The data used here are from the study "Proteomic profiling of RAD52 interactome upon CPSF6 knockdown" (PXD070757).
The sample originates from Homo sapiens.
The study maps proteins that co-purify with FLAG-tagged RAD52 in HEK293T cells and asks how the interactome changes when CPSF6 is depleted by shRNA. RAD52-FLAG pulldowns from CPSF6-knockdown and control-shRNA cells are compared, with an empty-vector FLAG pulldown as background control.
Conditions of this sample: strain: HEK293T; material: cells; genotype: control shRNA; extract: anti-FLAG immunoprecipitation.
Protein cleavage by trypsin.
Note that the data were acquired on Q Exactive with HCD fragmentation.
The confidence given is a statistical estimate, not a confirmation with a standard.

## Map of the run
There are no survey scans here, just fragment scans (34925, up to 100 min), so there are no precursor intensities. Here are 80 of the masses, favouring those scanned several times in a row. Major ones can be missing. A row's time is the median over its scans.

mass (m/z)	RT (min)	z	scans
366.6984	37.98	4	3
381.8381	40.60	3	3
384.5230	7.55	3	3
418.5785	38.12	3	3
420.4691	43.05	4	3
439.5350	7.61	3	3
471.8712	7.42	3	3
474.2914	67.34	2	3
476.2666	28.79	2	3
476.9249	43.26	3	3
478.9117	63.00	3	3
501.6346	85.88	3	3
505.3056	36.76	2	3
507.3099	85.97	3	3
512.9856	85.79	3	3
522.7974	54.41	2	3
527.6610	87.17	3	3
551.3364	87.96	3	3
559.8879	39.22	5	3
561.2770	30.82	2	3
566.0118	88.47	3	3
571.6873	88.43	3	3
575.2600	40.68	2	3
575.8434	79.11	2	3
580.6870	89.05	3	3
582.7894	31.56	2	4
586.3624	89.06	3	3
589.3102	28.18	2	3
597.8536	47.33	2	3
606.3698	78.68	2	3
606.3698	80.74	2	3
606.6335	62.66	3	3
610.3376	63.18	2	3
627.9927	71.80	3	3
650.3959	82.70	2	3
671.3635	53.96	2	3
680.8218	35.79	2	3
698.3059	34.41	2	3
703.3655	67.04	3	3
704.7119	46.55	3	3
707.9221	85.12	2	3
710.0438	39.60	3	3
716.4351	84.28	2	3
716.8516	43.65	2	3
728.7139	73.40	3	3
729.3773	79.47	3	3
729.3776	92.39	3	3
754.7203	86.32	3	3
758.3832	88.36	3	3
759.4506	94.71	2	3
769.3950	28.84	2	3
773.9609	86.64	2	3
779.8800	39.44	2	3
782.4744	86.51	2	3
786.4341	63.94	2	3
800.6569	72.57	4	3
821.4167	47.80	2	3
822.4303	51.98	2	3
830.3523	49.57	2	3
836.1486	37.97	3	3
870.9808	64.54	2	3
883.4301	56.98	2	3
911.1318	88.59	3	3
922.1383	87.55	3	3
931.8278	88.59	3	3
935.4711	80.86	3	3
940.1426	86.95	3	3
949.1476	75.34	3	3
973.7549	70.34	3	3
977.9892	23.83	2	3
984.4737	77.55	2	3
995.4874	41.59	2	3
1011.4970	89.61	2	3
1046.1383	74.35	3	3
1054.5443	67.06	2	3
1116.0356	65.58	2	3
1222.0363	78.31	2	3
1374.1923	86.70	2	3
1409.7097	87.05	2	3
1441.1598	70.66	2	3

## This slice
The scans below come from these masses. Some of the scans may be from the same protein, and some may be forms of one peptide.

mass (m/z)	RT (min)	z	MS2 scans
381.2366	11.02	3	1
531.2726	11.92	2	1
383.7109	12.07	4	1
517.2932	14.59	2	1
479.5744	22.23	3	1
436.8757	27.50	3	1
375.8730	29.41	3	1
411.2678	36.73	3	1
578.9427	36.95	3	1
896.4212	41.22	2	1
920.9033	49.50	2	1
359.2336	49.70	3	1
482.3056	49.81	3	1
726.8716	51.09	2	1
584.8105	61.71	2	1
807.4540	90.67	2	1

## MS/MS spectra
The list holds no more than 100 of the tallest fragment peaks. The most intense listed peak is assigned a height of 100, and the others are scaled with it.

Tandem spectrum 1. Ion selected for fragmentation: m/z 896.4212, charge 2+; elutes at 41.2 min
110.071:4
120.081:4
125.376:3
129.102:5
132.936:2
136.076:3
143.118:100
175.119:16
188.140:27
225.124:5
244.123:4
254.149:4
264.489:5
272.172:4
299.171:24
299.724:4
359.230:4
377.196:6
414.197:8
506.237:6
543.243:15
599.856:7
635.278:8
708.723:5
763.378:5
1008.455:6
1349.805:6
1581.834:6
Interpretation: (cam)-LQDEIQNMKEEMAR
Match confidence: 75%
Source protein: Vimentin (VIM, P08670), if the peptide is right
Peak labels:
- a1, 143.118
- y1, 175.119
- b2, 299.171
- y3, 377.196
- b3, 414.197
- y4, 506.237
- b4, 543.243
- y5, 635.278
- y6, 763.378
- y8, 1008.455

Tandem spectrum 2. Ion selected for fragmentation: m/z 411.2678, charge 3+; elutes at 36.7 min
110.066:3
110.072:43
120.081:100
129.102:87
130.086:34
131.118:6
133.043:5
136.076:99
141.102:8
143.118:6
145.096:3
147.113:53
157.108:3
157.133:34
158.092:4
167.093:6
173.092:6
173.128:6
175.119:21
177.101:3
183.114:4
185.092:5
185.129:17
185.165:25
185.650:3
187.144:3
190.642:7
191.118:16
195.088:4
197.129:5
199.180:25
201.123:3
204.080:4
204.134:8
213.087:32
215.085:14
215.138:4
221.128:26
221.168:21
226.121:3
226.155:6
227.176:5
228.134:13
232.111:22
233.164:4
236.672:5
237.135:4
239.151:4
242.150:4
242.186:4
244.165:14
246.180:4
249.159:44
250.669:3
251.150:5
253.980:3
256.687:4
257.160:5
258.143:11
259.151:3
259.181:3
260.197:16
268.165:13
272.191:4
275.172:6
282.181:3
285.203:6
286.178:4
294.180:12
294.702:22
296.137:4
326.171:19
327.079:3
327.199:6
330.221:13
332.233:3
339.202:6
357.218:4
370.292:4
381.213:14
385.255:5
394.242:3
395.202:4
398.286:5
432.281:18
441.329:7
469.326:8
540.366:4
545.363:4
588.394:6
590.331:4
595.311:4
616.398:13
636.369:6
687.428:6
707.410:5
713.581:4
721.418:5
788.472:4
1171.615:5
Interpretation: RKIAFAITAIK
Match confidence: 99%
Source protein: Small ribosomal subunit protein uS13 (RPS18, P62269)
Peak labels:
- immonium F, 120.081
- y1-H2O, 129.102
- y1-NH3, 130.086
- y1, 147.113
- b3-H2O++, 190.642
- y2-H2O, 242.186
- y2, 260.197
- b2, 285.203
- a3, 370.292
- b3, 398.286
- y4, 432.281
- a4, 441.329
- b4, 469.326
- y5, 545.363
- a5, 588.394
- b5, 616.398
- b6, 687.428

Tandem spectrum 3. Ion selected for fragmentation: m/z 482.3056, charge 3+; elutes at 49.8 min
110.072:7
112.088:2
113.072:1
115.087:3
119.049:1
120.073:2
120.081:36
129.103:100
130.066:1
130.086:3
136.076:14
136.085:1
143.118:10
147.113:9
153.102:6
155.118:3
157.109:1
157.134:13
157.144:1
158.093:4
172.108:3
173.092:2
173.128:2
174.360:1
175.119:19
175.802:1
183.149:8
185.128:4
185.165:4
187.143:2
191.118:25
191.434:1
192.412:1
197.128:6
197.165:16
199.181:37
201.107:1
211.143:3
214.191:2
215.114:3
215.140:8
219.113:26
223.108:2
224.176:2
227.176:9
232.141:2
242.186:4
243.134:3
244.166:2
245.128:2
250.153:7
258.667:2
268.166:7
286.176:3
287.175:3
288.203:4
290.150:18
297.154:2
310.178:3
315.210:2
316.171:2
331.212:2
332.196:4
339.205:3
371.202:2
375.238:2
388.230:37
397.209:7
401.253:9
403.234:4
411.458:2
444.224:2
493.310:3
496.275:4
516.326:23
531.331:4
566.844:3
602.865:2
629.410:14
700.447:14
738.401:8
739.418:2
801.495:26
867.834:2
Interpretation: KIAFAITAIKGVGR
Match confidence: 99%
Source protein: Small ribosomal subunit protein uS13 (RPS18, P62269)
Peak labels:
- immonium R-NH3, 112.088
- immonium F, 120.081
- y1-H2O, 157.109
- y1-NH3, 158.093
- y1, 175.119
- a2, 214.191
- y2-NH3, 215.114
- b2-H2O, 224.176
- y2, 232.141
- b2, 242.186
- y5-NH3++, 250.153
- y5++, 258.667
- int(AIT-H2O), 268.166
- int(AIT), 286.176
- int(AFA), 290.150
- y6++, 315.210
- y3, 331.212
- int(IAF), 332.196
- y4-NH3, 371.202
- y4, 388.230
- y8++, 401.253
- int(IAFA), 403.234
- y10++, 493.310
- y5, 516.326
- b5, 531.331
- y11++, 566.844
- y6, 629.410
- y7, 700.447
- y8, 801.495

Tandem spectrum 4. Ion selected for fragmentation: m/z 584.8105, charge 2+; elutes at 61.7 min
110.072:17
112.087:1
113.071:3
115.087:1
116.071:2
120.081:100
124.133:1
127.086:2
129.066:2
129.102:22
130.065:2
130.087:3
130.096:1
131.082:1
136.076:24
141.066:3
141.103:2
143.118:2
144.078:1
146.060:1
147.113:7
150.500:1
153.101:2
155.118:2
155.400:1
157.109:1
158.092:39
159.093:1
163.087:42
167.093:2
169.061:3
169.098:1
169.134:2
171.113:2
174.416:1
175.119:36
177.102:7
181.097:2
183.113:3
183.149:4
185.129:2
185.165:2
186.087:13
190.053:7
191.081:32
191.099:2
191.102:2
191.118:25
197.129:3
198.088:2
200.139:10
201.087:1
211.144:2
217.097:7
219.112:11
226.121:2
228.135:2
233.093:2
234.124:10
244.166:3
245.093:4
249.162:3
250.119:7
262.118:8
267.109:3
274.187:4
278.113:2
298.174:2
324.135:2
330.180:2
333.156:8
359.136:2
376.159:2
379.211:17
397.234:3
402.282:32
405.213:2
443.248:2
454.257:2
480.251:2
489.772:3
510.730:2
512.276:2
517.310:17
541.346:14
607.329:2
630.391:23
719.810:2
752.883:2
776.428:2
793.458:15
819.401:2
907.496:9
Interpretation: (carb)-FANYIDKVR
Match confidence: 85%
Source protein: Vimentin (VIM, P08670)
Peak labels:
- immonium R-NH3, 112.087
- immonium F, 120.081
- immonium Y, 136.076
- y1-H2O, 157.109
- y1-NH3, 158.092
- a1, 163.087
- y1, 175.119
- int(AN), 186.087
- b1, 191.081
- a2, 234.124
- int(NY-CO), 250.119
- b2, 262.118
- y2, 274.187
- int(NY), 278.113
- b3-NH3, 359.136
- b3, 376.159
- y6++, 397.234
- y3, 402.282
- y7++, 454.257
- y8++, 489.772
- y4, 517.310
- y5, 630.391
- y6-NH3, 776.428
- y6, 793.458
- y7, 907.496

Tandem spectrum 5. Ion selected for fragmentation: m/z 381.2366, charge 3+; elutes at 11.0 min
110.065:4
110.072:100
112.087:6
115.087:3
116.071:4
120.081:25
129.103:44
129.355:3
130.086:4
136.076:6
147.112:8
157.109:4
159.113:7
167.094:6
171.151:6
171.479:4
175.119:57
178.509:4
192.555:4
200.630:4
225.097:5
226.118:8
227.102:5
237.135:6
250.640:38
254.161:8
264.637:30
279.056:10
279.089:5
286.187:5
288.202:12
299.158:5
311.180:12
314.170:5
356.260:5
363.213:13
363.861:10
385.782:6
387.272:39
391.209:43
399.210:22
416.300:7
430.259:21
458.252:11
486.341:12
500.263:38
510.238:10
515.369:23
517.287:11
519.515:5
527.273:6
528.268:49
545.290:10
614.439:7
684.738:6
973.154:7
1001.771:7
Interpretation: RYAHVVLRK
Match confidence: 99%
Source protein: Small ribosomal subunit protein uS13 (RPS18, P62269)
Peak labels:
- immonium H, 110.072
- immonium R-NH3, 112.087
- y1-H2O, 129.103
- y1-NH3, 130.086
- immonium Y, 136.076
- y1, 147.112
- b4++, 264.637
- y2-NH3, 286.187
- b5++, 314.170
- a3, 363.213
- b3, 391.209
- y3, 416.300
- y4, 515.369
- b4, 528.268
- y5, 614.439

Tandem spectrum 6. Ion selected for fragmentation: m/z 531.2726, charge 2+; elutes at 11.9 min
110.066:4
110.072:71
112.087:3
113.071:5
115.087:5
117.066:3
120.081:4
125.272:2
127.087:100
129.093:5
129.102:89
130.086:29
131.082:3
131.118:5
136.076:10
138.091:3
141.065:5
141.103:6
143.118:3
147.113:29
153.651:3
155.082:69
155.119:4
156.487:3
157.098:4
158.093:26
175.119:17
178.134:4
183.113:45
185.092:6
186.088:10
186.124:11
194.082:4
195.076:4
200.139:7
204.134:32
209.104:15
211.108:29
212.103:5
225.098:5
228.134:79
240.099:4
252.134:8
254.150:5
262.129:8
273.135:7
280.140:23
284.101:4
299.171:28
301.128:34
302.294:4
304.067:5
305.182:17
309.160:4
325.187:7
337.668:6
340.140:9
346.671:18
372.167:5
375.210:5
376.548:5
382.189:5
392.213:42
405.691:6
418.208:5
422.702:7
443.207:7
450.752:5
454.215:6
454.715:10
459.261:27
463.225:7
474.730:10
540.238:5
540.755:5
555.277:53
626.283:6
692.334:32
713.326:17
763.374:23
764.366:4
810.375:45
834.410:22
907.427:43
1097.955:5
Interpretation: LNAAHYSTGK
Match confidence: 99%
Source protein: RING-type E3 ubiquitin-protein ligase PPIL2 (PPIL2, Q13356)
Peak labels:
- immonium H, 110.072
- y1-H2O, 129.102
- y1-NH3, 130.086
- immonium Y, 136.076
- y1, 147.113
- y2-H2O, 186.124
- a2, 200.139
- y2, 204.134
- b2-NH3, 211.108
- b2, 228.134
- int(AAH), 280.140
- b3, 299.171
- y3, 305.182
- y6-H2O++, 337.668
- y6++, 346.671
- int(AHY), 372.167
- y7++, 382.189
- y4, 392.213
- int(AAHY), 443.207
- y9++, 474.730
- y5, 555.277
- y6, 692.334
- y7, 763.374
- y8, 834.410

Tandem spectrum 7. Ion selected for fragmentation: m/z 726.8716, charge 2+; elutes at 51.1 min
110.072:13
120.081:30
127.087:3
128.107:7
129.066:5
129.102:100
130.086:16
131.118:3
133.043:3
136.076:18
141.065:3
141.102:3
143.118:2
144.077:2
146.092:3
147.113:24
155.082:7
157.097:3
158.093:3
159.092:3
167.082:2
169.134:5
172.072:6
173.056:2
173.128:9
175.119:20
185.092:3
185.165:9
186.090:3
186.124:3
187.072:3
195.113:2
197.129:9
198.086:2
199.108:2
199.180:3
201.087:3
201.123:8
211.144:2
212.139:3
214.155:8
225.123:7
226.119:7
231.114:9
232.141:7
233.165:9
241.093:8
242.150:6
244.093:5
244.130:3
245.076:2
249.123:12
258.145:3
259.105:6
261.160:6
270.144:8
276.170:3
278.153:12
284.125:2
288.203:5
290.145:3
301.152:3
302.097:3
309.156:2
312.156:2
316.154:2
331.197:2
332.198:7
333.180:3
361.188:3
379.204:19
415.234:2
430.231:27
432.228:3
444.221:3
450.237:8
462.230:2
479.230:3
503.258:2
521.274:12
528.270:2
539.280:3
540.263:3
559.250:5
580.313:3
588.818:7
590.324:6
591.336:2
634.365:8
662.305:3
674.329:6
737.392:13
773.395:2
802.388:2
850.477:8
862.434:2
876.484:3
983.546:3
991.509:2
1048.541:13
Interpretation: EFKGDEILAATMK
Match confidence: 99%
Source protein: RING-type E3 ubiquitin-protein ligase PPIL2 (PPIL2, Q13356)
Peak labels:
- immonium F, 120.081
- y1-H2O, 129.102
- y1-NH3, 130.086
- y1, 147.113
- int(AAT-H2O), 226.119
- int(AAT), 244.130
- a2, 249.123
- b2-H2O, 259.105
- y2, 278.153
- int(KGD), 301.152
- int(GDE), 302.097
- y3-H2O, 361.188
- y3, 379.204
- y8-NH3++, 430.231
- y4-H2O, 432.228
- b4-H2O, 444.221
- y4, 450.237
- b4, 462.230
- y5-H2O, 503.258
- y5, 521.274
- b5-H2O, 559.250
- y11++, 588.818
- y6, 634.365
- y8, 876.484
- y9, 991.509
- y10, 1048.541

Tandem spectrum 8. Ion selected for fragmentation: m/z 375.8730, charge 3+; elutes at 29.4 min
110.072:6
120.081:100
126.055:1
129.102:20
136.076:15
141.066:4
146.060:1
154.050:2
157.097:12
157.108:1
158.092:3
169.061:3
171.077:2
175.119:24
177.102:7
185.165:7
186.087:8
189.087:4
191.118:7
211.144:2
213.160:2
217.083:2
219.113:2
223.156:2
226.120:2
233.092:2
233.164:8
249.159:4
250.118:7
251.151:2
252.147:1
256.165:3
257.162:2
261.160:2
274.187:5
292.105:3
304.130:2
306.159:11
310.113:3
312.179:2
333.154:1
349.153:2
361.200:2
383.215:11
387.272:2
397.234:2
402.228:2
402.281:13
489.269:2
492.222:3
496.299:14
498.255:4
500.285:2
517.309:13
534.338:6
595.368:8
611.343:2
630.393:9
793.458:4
Relative to scan 4, this peptide measures about 43.01 Da lighter. Shared peaks include scan 4's y1, y2, y3, y4, y5, y6 and y6++. Moved by the same mass: that scan's b2 to 219.113, b3 to 333.154.
Interpretation: FANYIDKVR
Match confidence: 99%
Source protein: Vimentin (VIM, P08670)
Peak labels:
- immonium F, 120.081
- immonium Y, 136.076
- y1-H2O, 157.108
- y1-NH3, 158.092
- y1, 175.119
- int(AN), 186.087
- a2, 191.118
- b2, 219.113
- y2-NH3, 257.162
- y2, 274.187
- b3, 333.154
- int(ANY), 349.153
- y6++, 397.234
- y3, 402.281
- y4-NH3, 500.285
- y4, 517.309
- y5, 630.393
- y6, 793.458

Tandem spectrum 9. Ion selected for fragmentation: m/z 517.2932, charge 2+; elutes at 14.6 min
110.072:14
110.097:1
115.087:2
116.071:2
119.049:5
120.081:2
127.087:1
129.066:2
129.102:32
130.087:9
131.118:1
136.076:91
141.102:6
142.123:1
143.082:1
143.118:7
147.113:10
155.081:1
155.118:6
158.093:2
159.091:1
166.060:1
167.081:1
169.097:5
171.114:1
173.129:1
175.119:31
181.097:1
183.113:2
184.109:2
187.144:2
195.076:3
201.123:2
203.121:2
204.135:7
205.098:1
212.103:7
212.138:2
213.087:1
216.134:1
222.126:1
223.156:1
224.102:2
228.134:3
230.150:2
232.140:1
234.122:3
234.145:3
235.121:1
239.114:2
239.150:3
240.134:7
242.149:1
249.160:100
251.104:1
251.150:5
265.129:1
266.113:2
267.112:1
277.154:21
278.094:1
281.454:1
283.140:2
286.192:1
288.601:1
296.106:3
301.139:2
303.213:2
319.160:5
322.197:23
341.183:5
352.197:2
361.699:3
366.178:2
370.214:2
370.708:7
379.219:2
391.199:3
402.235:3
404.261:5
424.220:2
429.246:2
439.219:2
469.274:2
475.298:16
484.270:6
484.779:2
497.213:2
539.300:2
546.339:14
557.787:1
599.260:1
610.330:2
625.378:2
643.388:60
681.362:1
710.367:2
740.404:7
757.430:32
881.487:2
Interpretation: YINPAATKR
Match confidence: 99%
Source protein: RING-type E3 ubiquitin-protein ligase PPIL2 (PPIL2, Q13356)
Peak labels:
- int(AA-CO), 115.087
- immonium Y, 136.076
- int(PA-CO), 141.102
- int(AA), 143.082
- y1-NH3, 158.093
- int(PA), 169.097
- y1, 175.119
- int(NP-CO), 184.109
- int(NP), 212.103
- int(TK-H2O), 212.138
- int(IN), 228.134
- int(TK), 230.150
- int(PAA), 240.134
- a2, 249.160
- b2, 277.154
- int(NPA), 283.140
- y2, 303.213
- y6++, 322.197
- int(PAAT), 341.183
- y7-H2O++, 370.214
- y7-NH3++, 370.708
- y7++, 379.219
- b3, 391.199
- y3, 404.261
- int(PAATK), 469.274
- y4, 475.298
- y5, 546.339
- y6-H2O, 625.378
- y6, 643.388
- y7-NH3, 740.404
- y7, 757.430

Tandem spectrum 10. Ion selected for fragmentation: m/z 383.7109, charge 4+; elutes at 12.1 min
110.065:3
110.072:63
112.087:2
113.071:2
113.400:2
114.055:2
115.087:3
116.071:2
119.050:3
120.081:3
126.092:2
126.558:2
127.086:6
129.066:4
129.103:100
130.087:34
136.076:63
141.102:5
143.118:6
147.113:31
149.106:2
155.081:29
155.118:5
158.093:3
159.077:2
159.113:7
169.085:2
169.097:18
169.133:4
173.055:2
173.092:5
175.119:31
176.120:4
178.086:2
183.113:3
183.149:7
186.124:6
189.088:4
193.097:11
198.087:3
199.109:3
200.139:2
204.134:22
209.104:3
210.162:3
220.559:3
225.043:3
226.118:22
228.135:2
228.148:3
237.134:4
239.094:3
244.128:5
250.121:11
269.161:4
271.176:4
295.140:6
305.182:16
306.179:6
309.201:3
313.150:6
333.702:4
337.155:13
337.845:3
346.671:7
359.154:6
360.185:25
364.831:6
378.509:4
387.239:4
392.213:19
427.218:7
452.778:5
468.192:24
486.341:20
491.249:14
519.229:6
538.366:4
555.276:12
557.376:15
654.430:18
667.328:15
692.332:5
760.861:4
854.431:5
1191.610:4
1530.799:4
Compared with scan 6, this peptide measures about 470.28 Da heavier. The peaks in common include scan 6's y1, y2, y3, y4, y5, y6 and y6++.
Interpretation: KVDKLNAAHYSTGK
Match confidence: 90%
Source protein: RING-type E3 ubiquitin-protein ligase PPIL2 (PPIL2, Q13356)
Peak labels:
- immonium H, 110.072
- y1-H2O, 129.103
- y1-NH3, 130.087
- immonium Y, 136.076
- y1, 147.113
- y2-H2O, 186.124
- y2, 204.134
- b2-H2O, 210.162
- y3, 305.182
- y6++, 346.671
- y4, 392.213
- y5, 555.276
- y6, 692.332

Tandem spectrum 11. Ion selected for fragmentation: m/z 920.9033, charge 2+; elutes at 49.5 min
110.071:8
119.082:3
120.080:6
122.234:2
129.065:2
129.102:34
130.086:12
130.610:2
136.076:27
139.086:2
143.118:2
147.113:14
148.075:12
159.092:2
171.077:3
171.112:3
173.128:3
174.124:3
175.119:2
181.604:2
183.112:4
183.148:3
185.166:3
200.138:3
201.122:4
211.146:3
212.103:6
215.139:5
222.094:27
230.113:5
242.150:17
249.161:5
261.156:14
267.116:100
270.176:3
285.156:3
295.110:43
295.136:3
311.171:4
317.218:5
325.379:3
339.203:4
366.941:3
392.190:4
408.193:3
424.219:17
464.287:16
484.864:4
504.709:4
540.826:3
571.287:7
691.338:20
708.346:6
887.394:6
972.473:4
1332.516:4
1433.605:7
Interpretation: MYITC(cam)AEYTHFYGGK
Match confidence: 99%
Source protein: RING-type E3 ubiquitin-protein ligase PPIL2 (PPIL2, Q13356)
Peak labels:
- immonium H, 110.071
- immonium F, 120.080
- y1-H2O, 129.102
- y1-NH3, 130.086
- immonium Y, 136.076
- y1, 147.113
- int(IT), 215.139
- y3, 261.156
- a2, 267.116
- b2, 295.110
- b3, 408.193
- y4, 424.219
- y5, 571.287
- y6, 708.346
- y12, 1433.605

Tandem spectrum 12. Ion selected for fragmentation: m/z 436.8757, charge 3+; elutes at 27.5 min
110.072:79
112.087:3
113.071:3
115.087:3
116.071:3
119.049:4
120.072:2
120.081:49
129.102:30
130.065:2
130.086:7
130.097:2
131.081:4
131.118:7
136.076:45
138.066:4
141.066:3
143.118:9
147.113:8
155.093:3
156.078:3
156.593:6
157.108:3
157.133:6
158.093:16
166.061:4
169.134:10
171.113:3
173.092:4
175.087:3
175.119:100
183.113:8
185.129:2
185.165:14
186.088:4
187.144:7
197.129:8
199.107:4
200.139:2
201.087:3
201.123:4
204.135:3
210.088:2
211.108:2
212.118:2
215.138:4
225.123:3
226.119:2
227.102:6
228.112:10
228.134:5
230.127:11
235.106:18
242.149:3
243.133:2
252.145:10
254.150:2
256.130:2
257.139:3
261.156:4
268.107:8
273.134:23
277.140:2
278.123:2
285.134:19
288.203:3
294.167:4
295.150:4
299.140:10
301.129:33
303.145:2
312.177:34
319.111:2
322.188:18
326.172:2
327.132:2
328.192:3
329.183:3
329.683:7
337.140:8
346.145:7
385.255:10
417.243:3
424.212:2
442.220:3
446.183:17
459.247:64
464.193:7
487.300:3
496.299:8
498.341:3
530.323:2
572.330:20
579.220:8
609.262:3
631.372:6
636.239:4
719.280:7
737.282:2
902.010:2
Interpretation: HYYDGTIFHR
Match confidence: 99%
Source protein: RING-type E3 ubiquitin-protein ligase PPIL2 (PPIL2, Q13356)
Peak labels:
- immonium H, 110.072
- immonium R-NH3, 112.087
- immonium F, 120.081
- immonium Y, 136.076
- y2++, 156.593
- y1-H2O, 157.108
- y1-NH3, 158.093
- y1, 175.119
- int(TI-CO), 187.144
- int(TI-H2O), 197.129
- int(TI), 215.138
- y3++, 230.127
- int(FH-CO), 257.139
- a2, 273.134
- int(FH), 285.134
- y2-H2O, 294.167
- y2-NH3, 295.150
- int(YY-CO), 299.140
- b2, 301.129
- y2, 312.177
- int(YY), 327.132
- y3-NH3, 442.220
- b3-H2O, 446.183
- y3, 459.247
- b3, 464.193
- y4, 572.330
- b4, 579.220
- b5, 636.239
- b6-H2O, 719.280
- b6, 737.282

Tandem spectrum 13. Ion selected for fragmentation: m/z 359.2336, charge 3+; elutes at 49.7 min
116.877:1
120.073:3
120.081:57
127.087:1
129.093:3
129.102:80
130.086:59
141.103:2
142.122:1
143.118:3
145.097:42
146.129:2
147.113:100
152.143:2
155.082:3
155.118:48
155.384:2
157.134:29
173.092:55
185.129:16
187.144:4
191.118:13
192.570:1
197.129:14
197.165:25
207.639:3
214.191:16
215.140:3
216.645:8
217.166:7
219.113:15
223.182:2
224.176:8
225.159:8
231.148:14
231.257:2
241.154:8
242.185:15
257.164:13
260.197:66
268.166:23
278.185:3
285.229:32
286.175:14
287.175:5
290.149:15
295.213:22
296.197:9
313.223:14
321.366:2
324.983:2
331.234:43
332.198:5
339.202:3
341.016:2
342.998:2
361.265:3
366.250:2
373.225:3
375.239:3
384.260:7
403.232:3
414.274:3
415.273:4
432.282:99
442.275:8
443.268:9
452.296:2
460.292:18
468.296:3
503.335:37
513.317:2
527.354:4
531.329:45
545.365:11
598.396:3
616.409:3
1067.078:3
Relative to scan 2, the neutral mass is about 156.10 Da lighter. Recurring here: that scan's y1, y2, y4 and y5. Shifted by that mass: scan 2's b3 to 242.185 (b2 here), b4 to 313.223 (b3 here), b5 to 460.292 (b4 here), b6 to 531.329 (b5 here).
Interpretation: KIAFAITAIK
Match confidence: 99%
Source protein: Small ribosomal subunit protein uS13 (RPS18, P62269)
Peak labels:
- immonium F, 120.081
- y1-H2O, 129.102
- y1-NH3, 130.086
- int(TA-CO), 145.097
- y1, 147.113
- int(TA-H2O), 155.082
- int(IA-CO), 157.134
- int(TA), 173.092
- int(IA), 185.129
- int(IT-CO), 187.144
- int(AF-CO), 191.118
- int(IT-H2O), 197.129
- y4-H2O++, 207.639
- a2, 214.191
- int(IT), 215.140
- y4++, 216.645
- int(AF), 219.113
- b2-H2O, 224.176
- b2-NH3, 225.159
- b2, 242.185
- b5-H2O++, 257.164
- y2, 260.197
- int(AIT-H2O), 268.166
- a3, 285.229
- int(AIT), 286.175
- int(AFA), 290.149
- b3-H2O, 295.213
- b3-NH3, 296.197
- b3, 313.223
- y3, 331.234
- int(IAF), 332.198
- int(IAFA), 403.232
- y4-H2O, 414.274
- y4, 432.282
- b4-NH3, 443.268
- b4, 460.292
- a5, 503.335
- b5-H2O, 513.317
- y5-H2O, 527.354
- b5, 531.329
- y5, 545.365
- y6-H2O, 598.396
- y6, 616.409

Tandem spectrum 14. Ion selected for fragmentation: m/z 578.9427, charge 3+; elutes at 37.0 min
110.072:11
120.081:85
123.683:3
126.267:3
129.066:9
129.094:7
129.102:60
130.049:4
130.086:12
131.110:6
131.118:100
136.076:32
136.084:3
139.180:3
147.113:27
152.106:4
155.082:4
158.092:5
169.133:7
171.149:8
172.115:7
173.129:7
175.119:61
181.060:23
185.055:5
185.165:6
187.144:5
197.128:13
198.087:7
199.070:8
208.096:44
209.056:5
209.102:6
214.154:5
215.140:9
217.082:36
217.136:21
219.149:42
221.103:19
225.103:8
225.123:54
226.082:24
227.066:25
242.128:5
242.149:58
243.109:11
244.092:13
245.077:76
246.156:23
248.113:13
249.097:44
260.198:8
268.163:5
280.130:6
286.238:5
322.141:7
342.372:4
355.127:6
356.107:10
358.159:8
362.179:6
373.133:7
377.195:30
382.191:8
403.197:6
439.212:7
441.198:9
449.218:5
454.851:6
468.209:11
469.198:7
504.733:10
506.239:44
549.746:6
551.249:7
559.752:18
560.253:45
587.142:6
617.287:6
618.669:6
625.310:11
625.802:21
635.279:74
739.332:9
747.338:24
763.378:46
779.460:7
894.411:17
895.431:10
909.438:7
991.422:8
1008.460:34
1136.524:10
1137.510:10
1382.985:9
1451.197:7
Interpretation: LQDEIQNMKEEMAR
Match confidence: 99%
Source protein: Vimentin (VIM, P08670)
Peak labels:
- y1-NH3, 158.092
- y1, 175.119
- a2, 214.154
- b2-NH3, 225.123
- b2, 242.149
- y2, 246.156
- int(QDE-H2O), 355.127
- int(DEI), 358.159
- int(QDE), 373.133
- y3, 377.195
- y6++, 382.191
- b4-H2O, 468.209
- b4-NH3, 469.198
- y8++, 504.733
- y4, 506.239
- y9-H2O++, 559.752
- y9-NH3++, 560.253
- y10++, 625.310
- y5, 635.279
- y12++, 747.338
- y6, 763.378
- y7, 894.411
- y8-NH3, 991.422
- y8, 1008.460
- y9, 1136.524

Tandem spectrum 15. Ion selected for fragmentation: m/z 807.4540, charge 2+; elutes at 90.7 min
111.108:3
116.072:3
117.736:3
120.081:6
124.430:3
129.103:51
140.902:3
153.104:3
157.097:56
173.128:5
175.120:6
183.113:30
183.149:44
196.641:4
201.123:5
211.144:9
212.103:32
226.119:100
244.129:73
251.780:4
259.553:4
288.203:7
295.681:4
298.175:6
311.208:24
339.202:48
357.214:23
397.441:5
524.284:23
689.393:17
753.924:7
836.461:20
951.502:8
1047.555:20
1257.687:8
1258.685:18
Interpretation: (carb)-ISLPLPNFSSLNLR
Match confidence: 90%
Source protein: Vimentin (VIM, P08670)
Peak labels:
- immonium F, 120.081
- a1, 129.103
- b1, 157.097
- int(SL-CO), 173.128
- y1, 175.120
- int(SL-H2O), 183.113
- int(LP-CO), 183.149
- int(SL), 201.123
- int(LP), 211.144
- int(PN), 212.103
- b2-H2O, 226.119
- b2, 244.129
- y2, 288.203
- int(SLP), 298.175
- b3-H2O, 339.202
- b3, 357.214
- y9++, 524.284
- y6, 689.393
- y7, 836.461
- y9, 1047.555
- y11, 1257.687

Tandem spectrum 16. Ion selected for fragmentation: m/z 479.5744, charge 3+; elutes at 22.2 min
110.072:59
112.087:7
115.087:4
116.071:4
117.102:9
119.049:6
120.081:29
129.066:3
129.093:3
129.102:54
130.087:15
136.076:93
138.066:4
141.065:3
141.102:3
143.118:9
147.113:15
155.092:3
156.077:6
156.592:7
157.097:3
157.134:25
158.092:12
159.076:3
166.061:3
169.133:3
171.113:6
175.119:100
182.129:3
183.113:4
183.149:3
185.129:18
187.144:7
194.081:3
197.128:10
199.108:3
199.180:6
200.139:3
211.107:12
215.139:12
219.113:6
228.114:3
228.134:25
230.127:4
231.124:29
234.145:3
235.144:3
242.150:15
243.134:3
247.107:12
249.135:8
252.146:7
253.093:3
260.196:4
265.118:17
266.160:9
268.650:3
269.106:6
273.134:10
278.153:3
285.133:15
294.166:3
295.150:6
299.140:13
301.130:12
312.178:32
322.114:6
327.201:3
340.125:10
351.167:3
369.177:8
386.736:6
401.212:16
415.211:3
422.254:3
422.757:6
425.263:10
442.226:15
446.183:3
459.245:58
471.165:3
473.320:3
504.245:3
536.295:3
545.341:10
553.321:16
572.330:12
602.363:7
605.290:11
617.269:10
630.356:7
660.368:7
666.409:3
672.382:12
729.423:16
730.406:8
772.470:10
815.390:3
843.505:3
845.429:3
Against scan 12, this peptide measures about 128.10 Da heavier. Recurring here: scan 12's y1, y2, y2++, y3, y3++ and y4.
Interpretation: KHYYDGTIFHR
Match confidence: 99%
Source protein: RING-type E3 ubiquitin-protein ligase PPIL2 (PPIL2, Q13356)
Peak labels:
- immonium H, 110.072
- immonium R-NH3, 112.087
- immonium F, 120.081
- immonium Y, 136.076
- int(GT-H2O), 141.065
- y2++, 156.592
- y1-NH3, 158.092
- int(GT), 159.076
- y1, 175.119
- int(TI-CO), 187.144
- int(TI-H2O), 197.128
- int(TI), 215.139
- y3++, 230.127
- b2-NH3, 249.135
- b2, 266.160
- int(HY-CO), 273.134
- y4-NH3++, 278.153
- int(FH), 285.133
- y2-H2O, 294.166
- y2-NH3, 295.150
- int(HY), 301.130
- y2, 312.178
- y3, 459.245
- y4, 572.330
- y6, 730.406
- y7, 845.429

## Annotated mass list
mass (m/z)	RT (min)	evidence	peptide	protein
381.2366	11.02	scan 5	RYAHVVLRK	RPS18
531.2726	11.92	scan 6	LNAAHYSTGK	PPIL2
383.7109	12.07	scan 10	KVDKLNAAHYSTGK	PPIL2
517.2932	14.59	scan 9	YINPAATKR	PPIL2
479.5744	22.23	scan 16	KHYYDGTIFHR	PPIL2
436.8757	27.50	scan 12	HYYDGTIFHR	PPIL2
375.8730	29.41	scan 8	FANYIDKVR	VIM
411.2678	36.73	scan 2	RKIAFAITAIK	RPS18
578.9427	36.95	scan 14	LQDEIQNMKEEMAR	VIM
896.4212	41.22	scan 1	(cam)-LQDEIQNMKEEMAR (uncertain)	VIM, if the peptide is right
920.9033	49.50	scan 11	MYITC(cam)AEYTHFYGGK	PPIL2
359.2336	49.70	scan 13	KIAFAITAIK	RPS18
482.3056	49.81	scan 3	KIAFAITAIKGVGR	RPS18
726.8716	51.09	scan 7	EFKGDEILAATMK	PPIL2
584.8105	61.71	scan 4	(carb)-FANYIDKVR	VIM
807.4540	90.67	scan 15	(carb)-ISLPLPNFSSLNLR	VIM

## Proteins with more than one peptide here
- Scans 2, 3, 5 and 13: 4 peptides of Small ribosomal subunit protein uS13 (RPS18, P62269). These scans cover residues 24-47 of its 152 residues.
- Scans 4, 8, 14 and 15: 3 peptides of Vimentin (VIM, P08670). These scans cover residues 114-122, 365-378 and 411-424 of its 466 residues. Scan 1 may belong here too.
- Scans 6, 7, 9, 10, 11, 12 and 16: 7 peptides of RING-type E3 ubiquitin-protein ligase PPIL2 (PPIL2, Q13356). These scans cover residues 11-25, 214-226, 232-245, 313-323 and 483-491 of its 520 residues.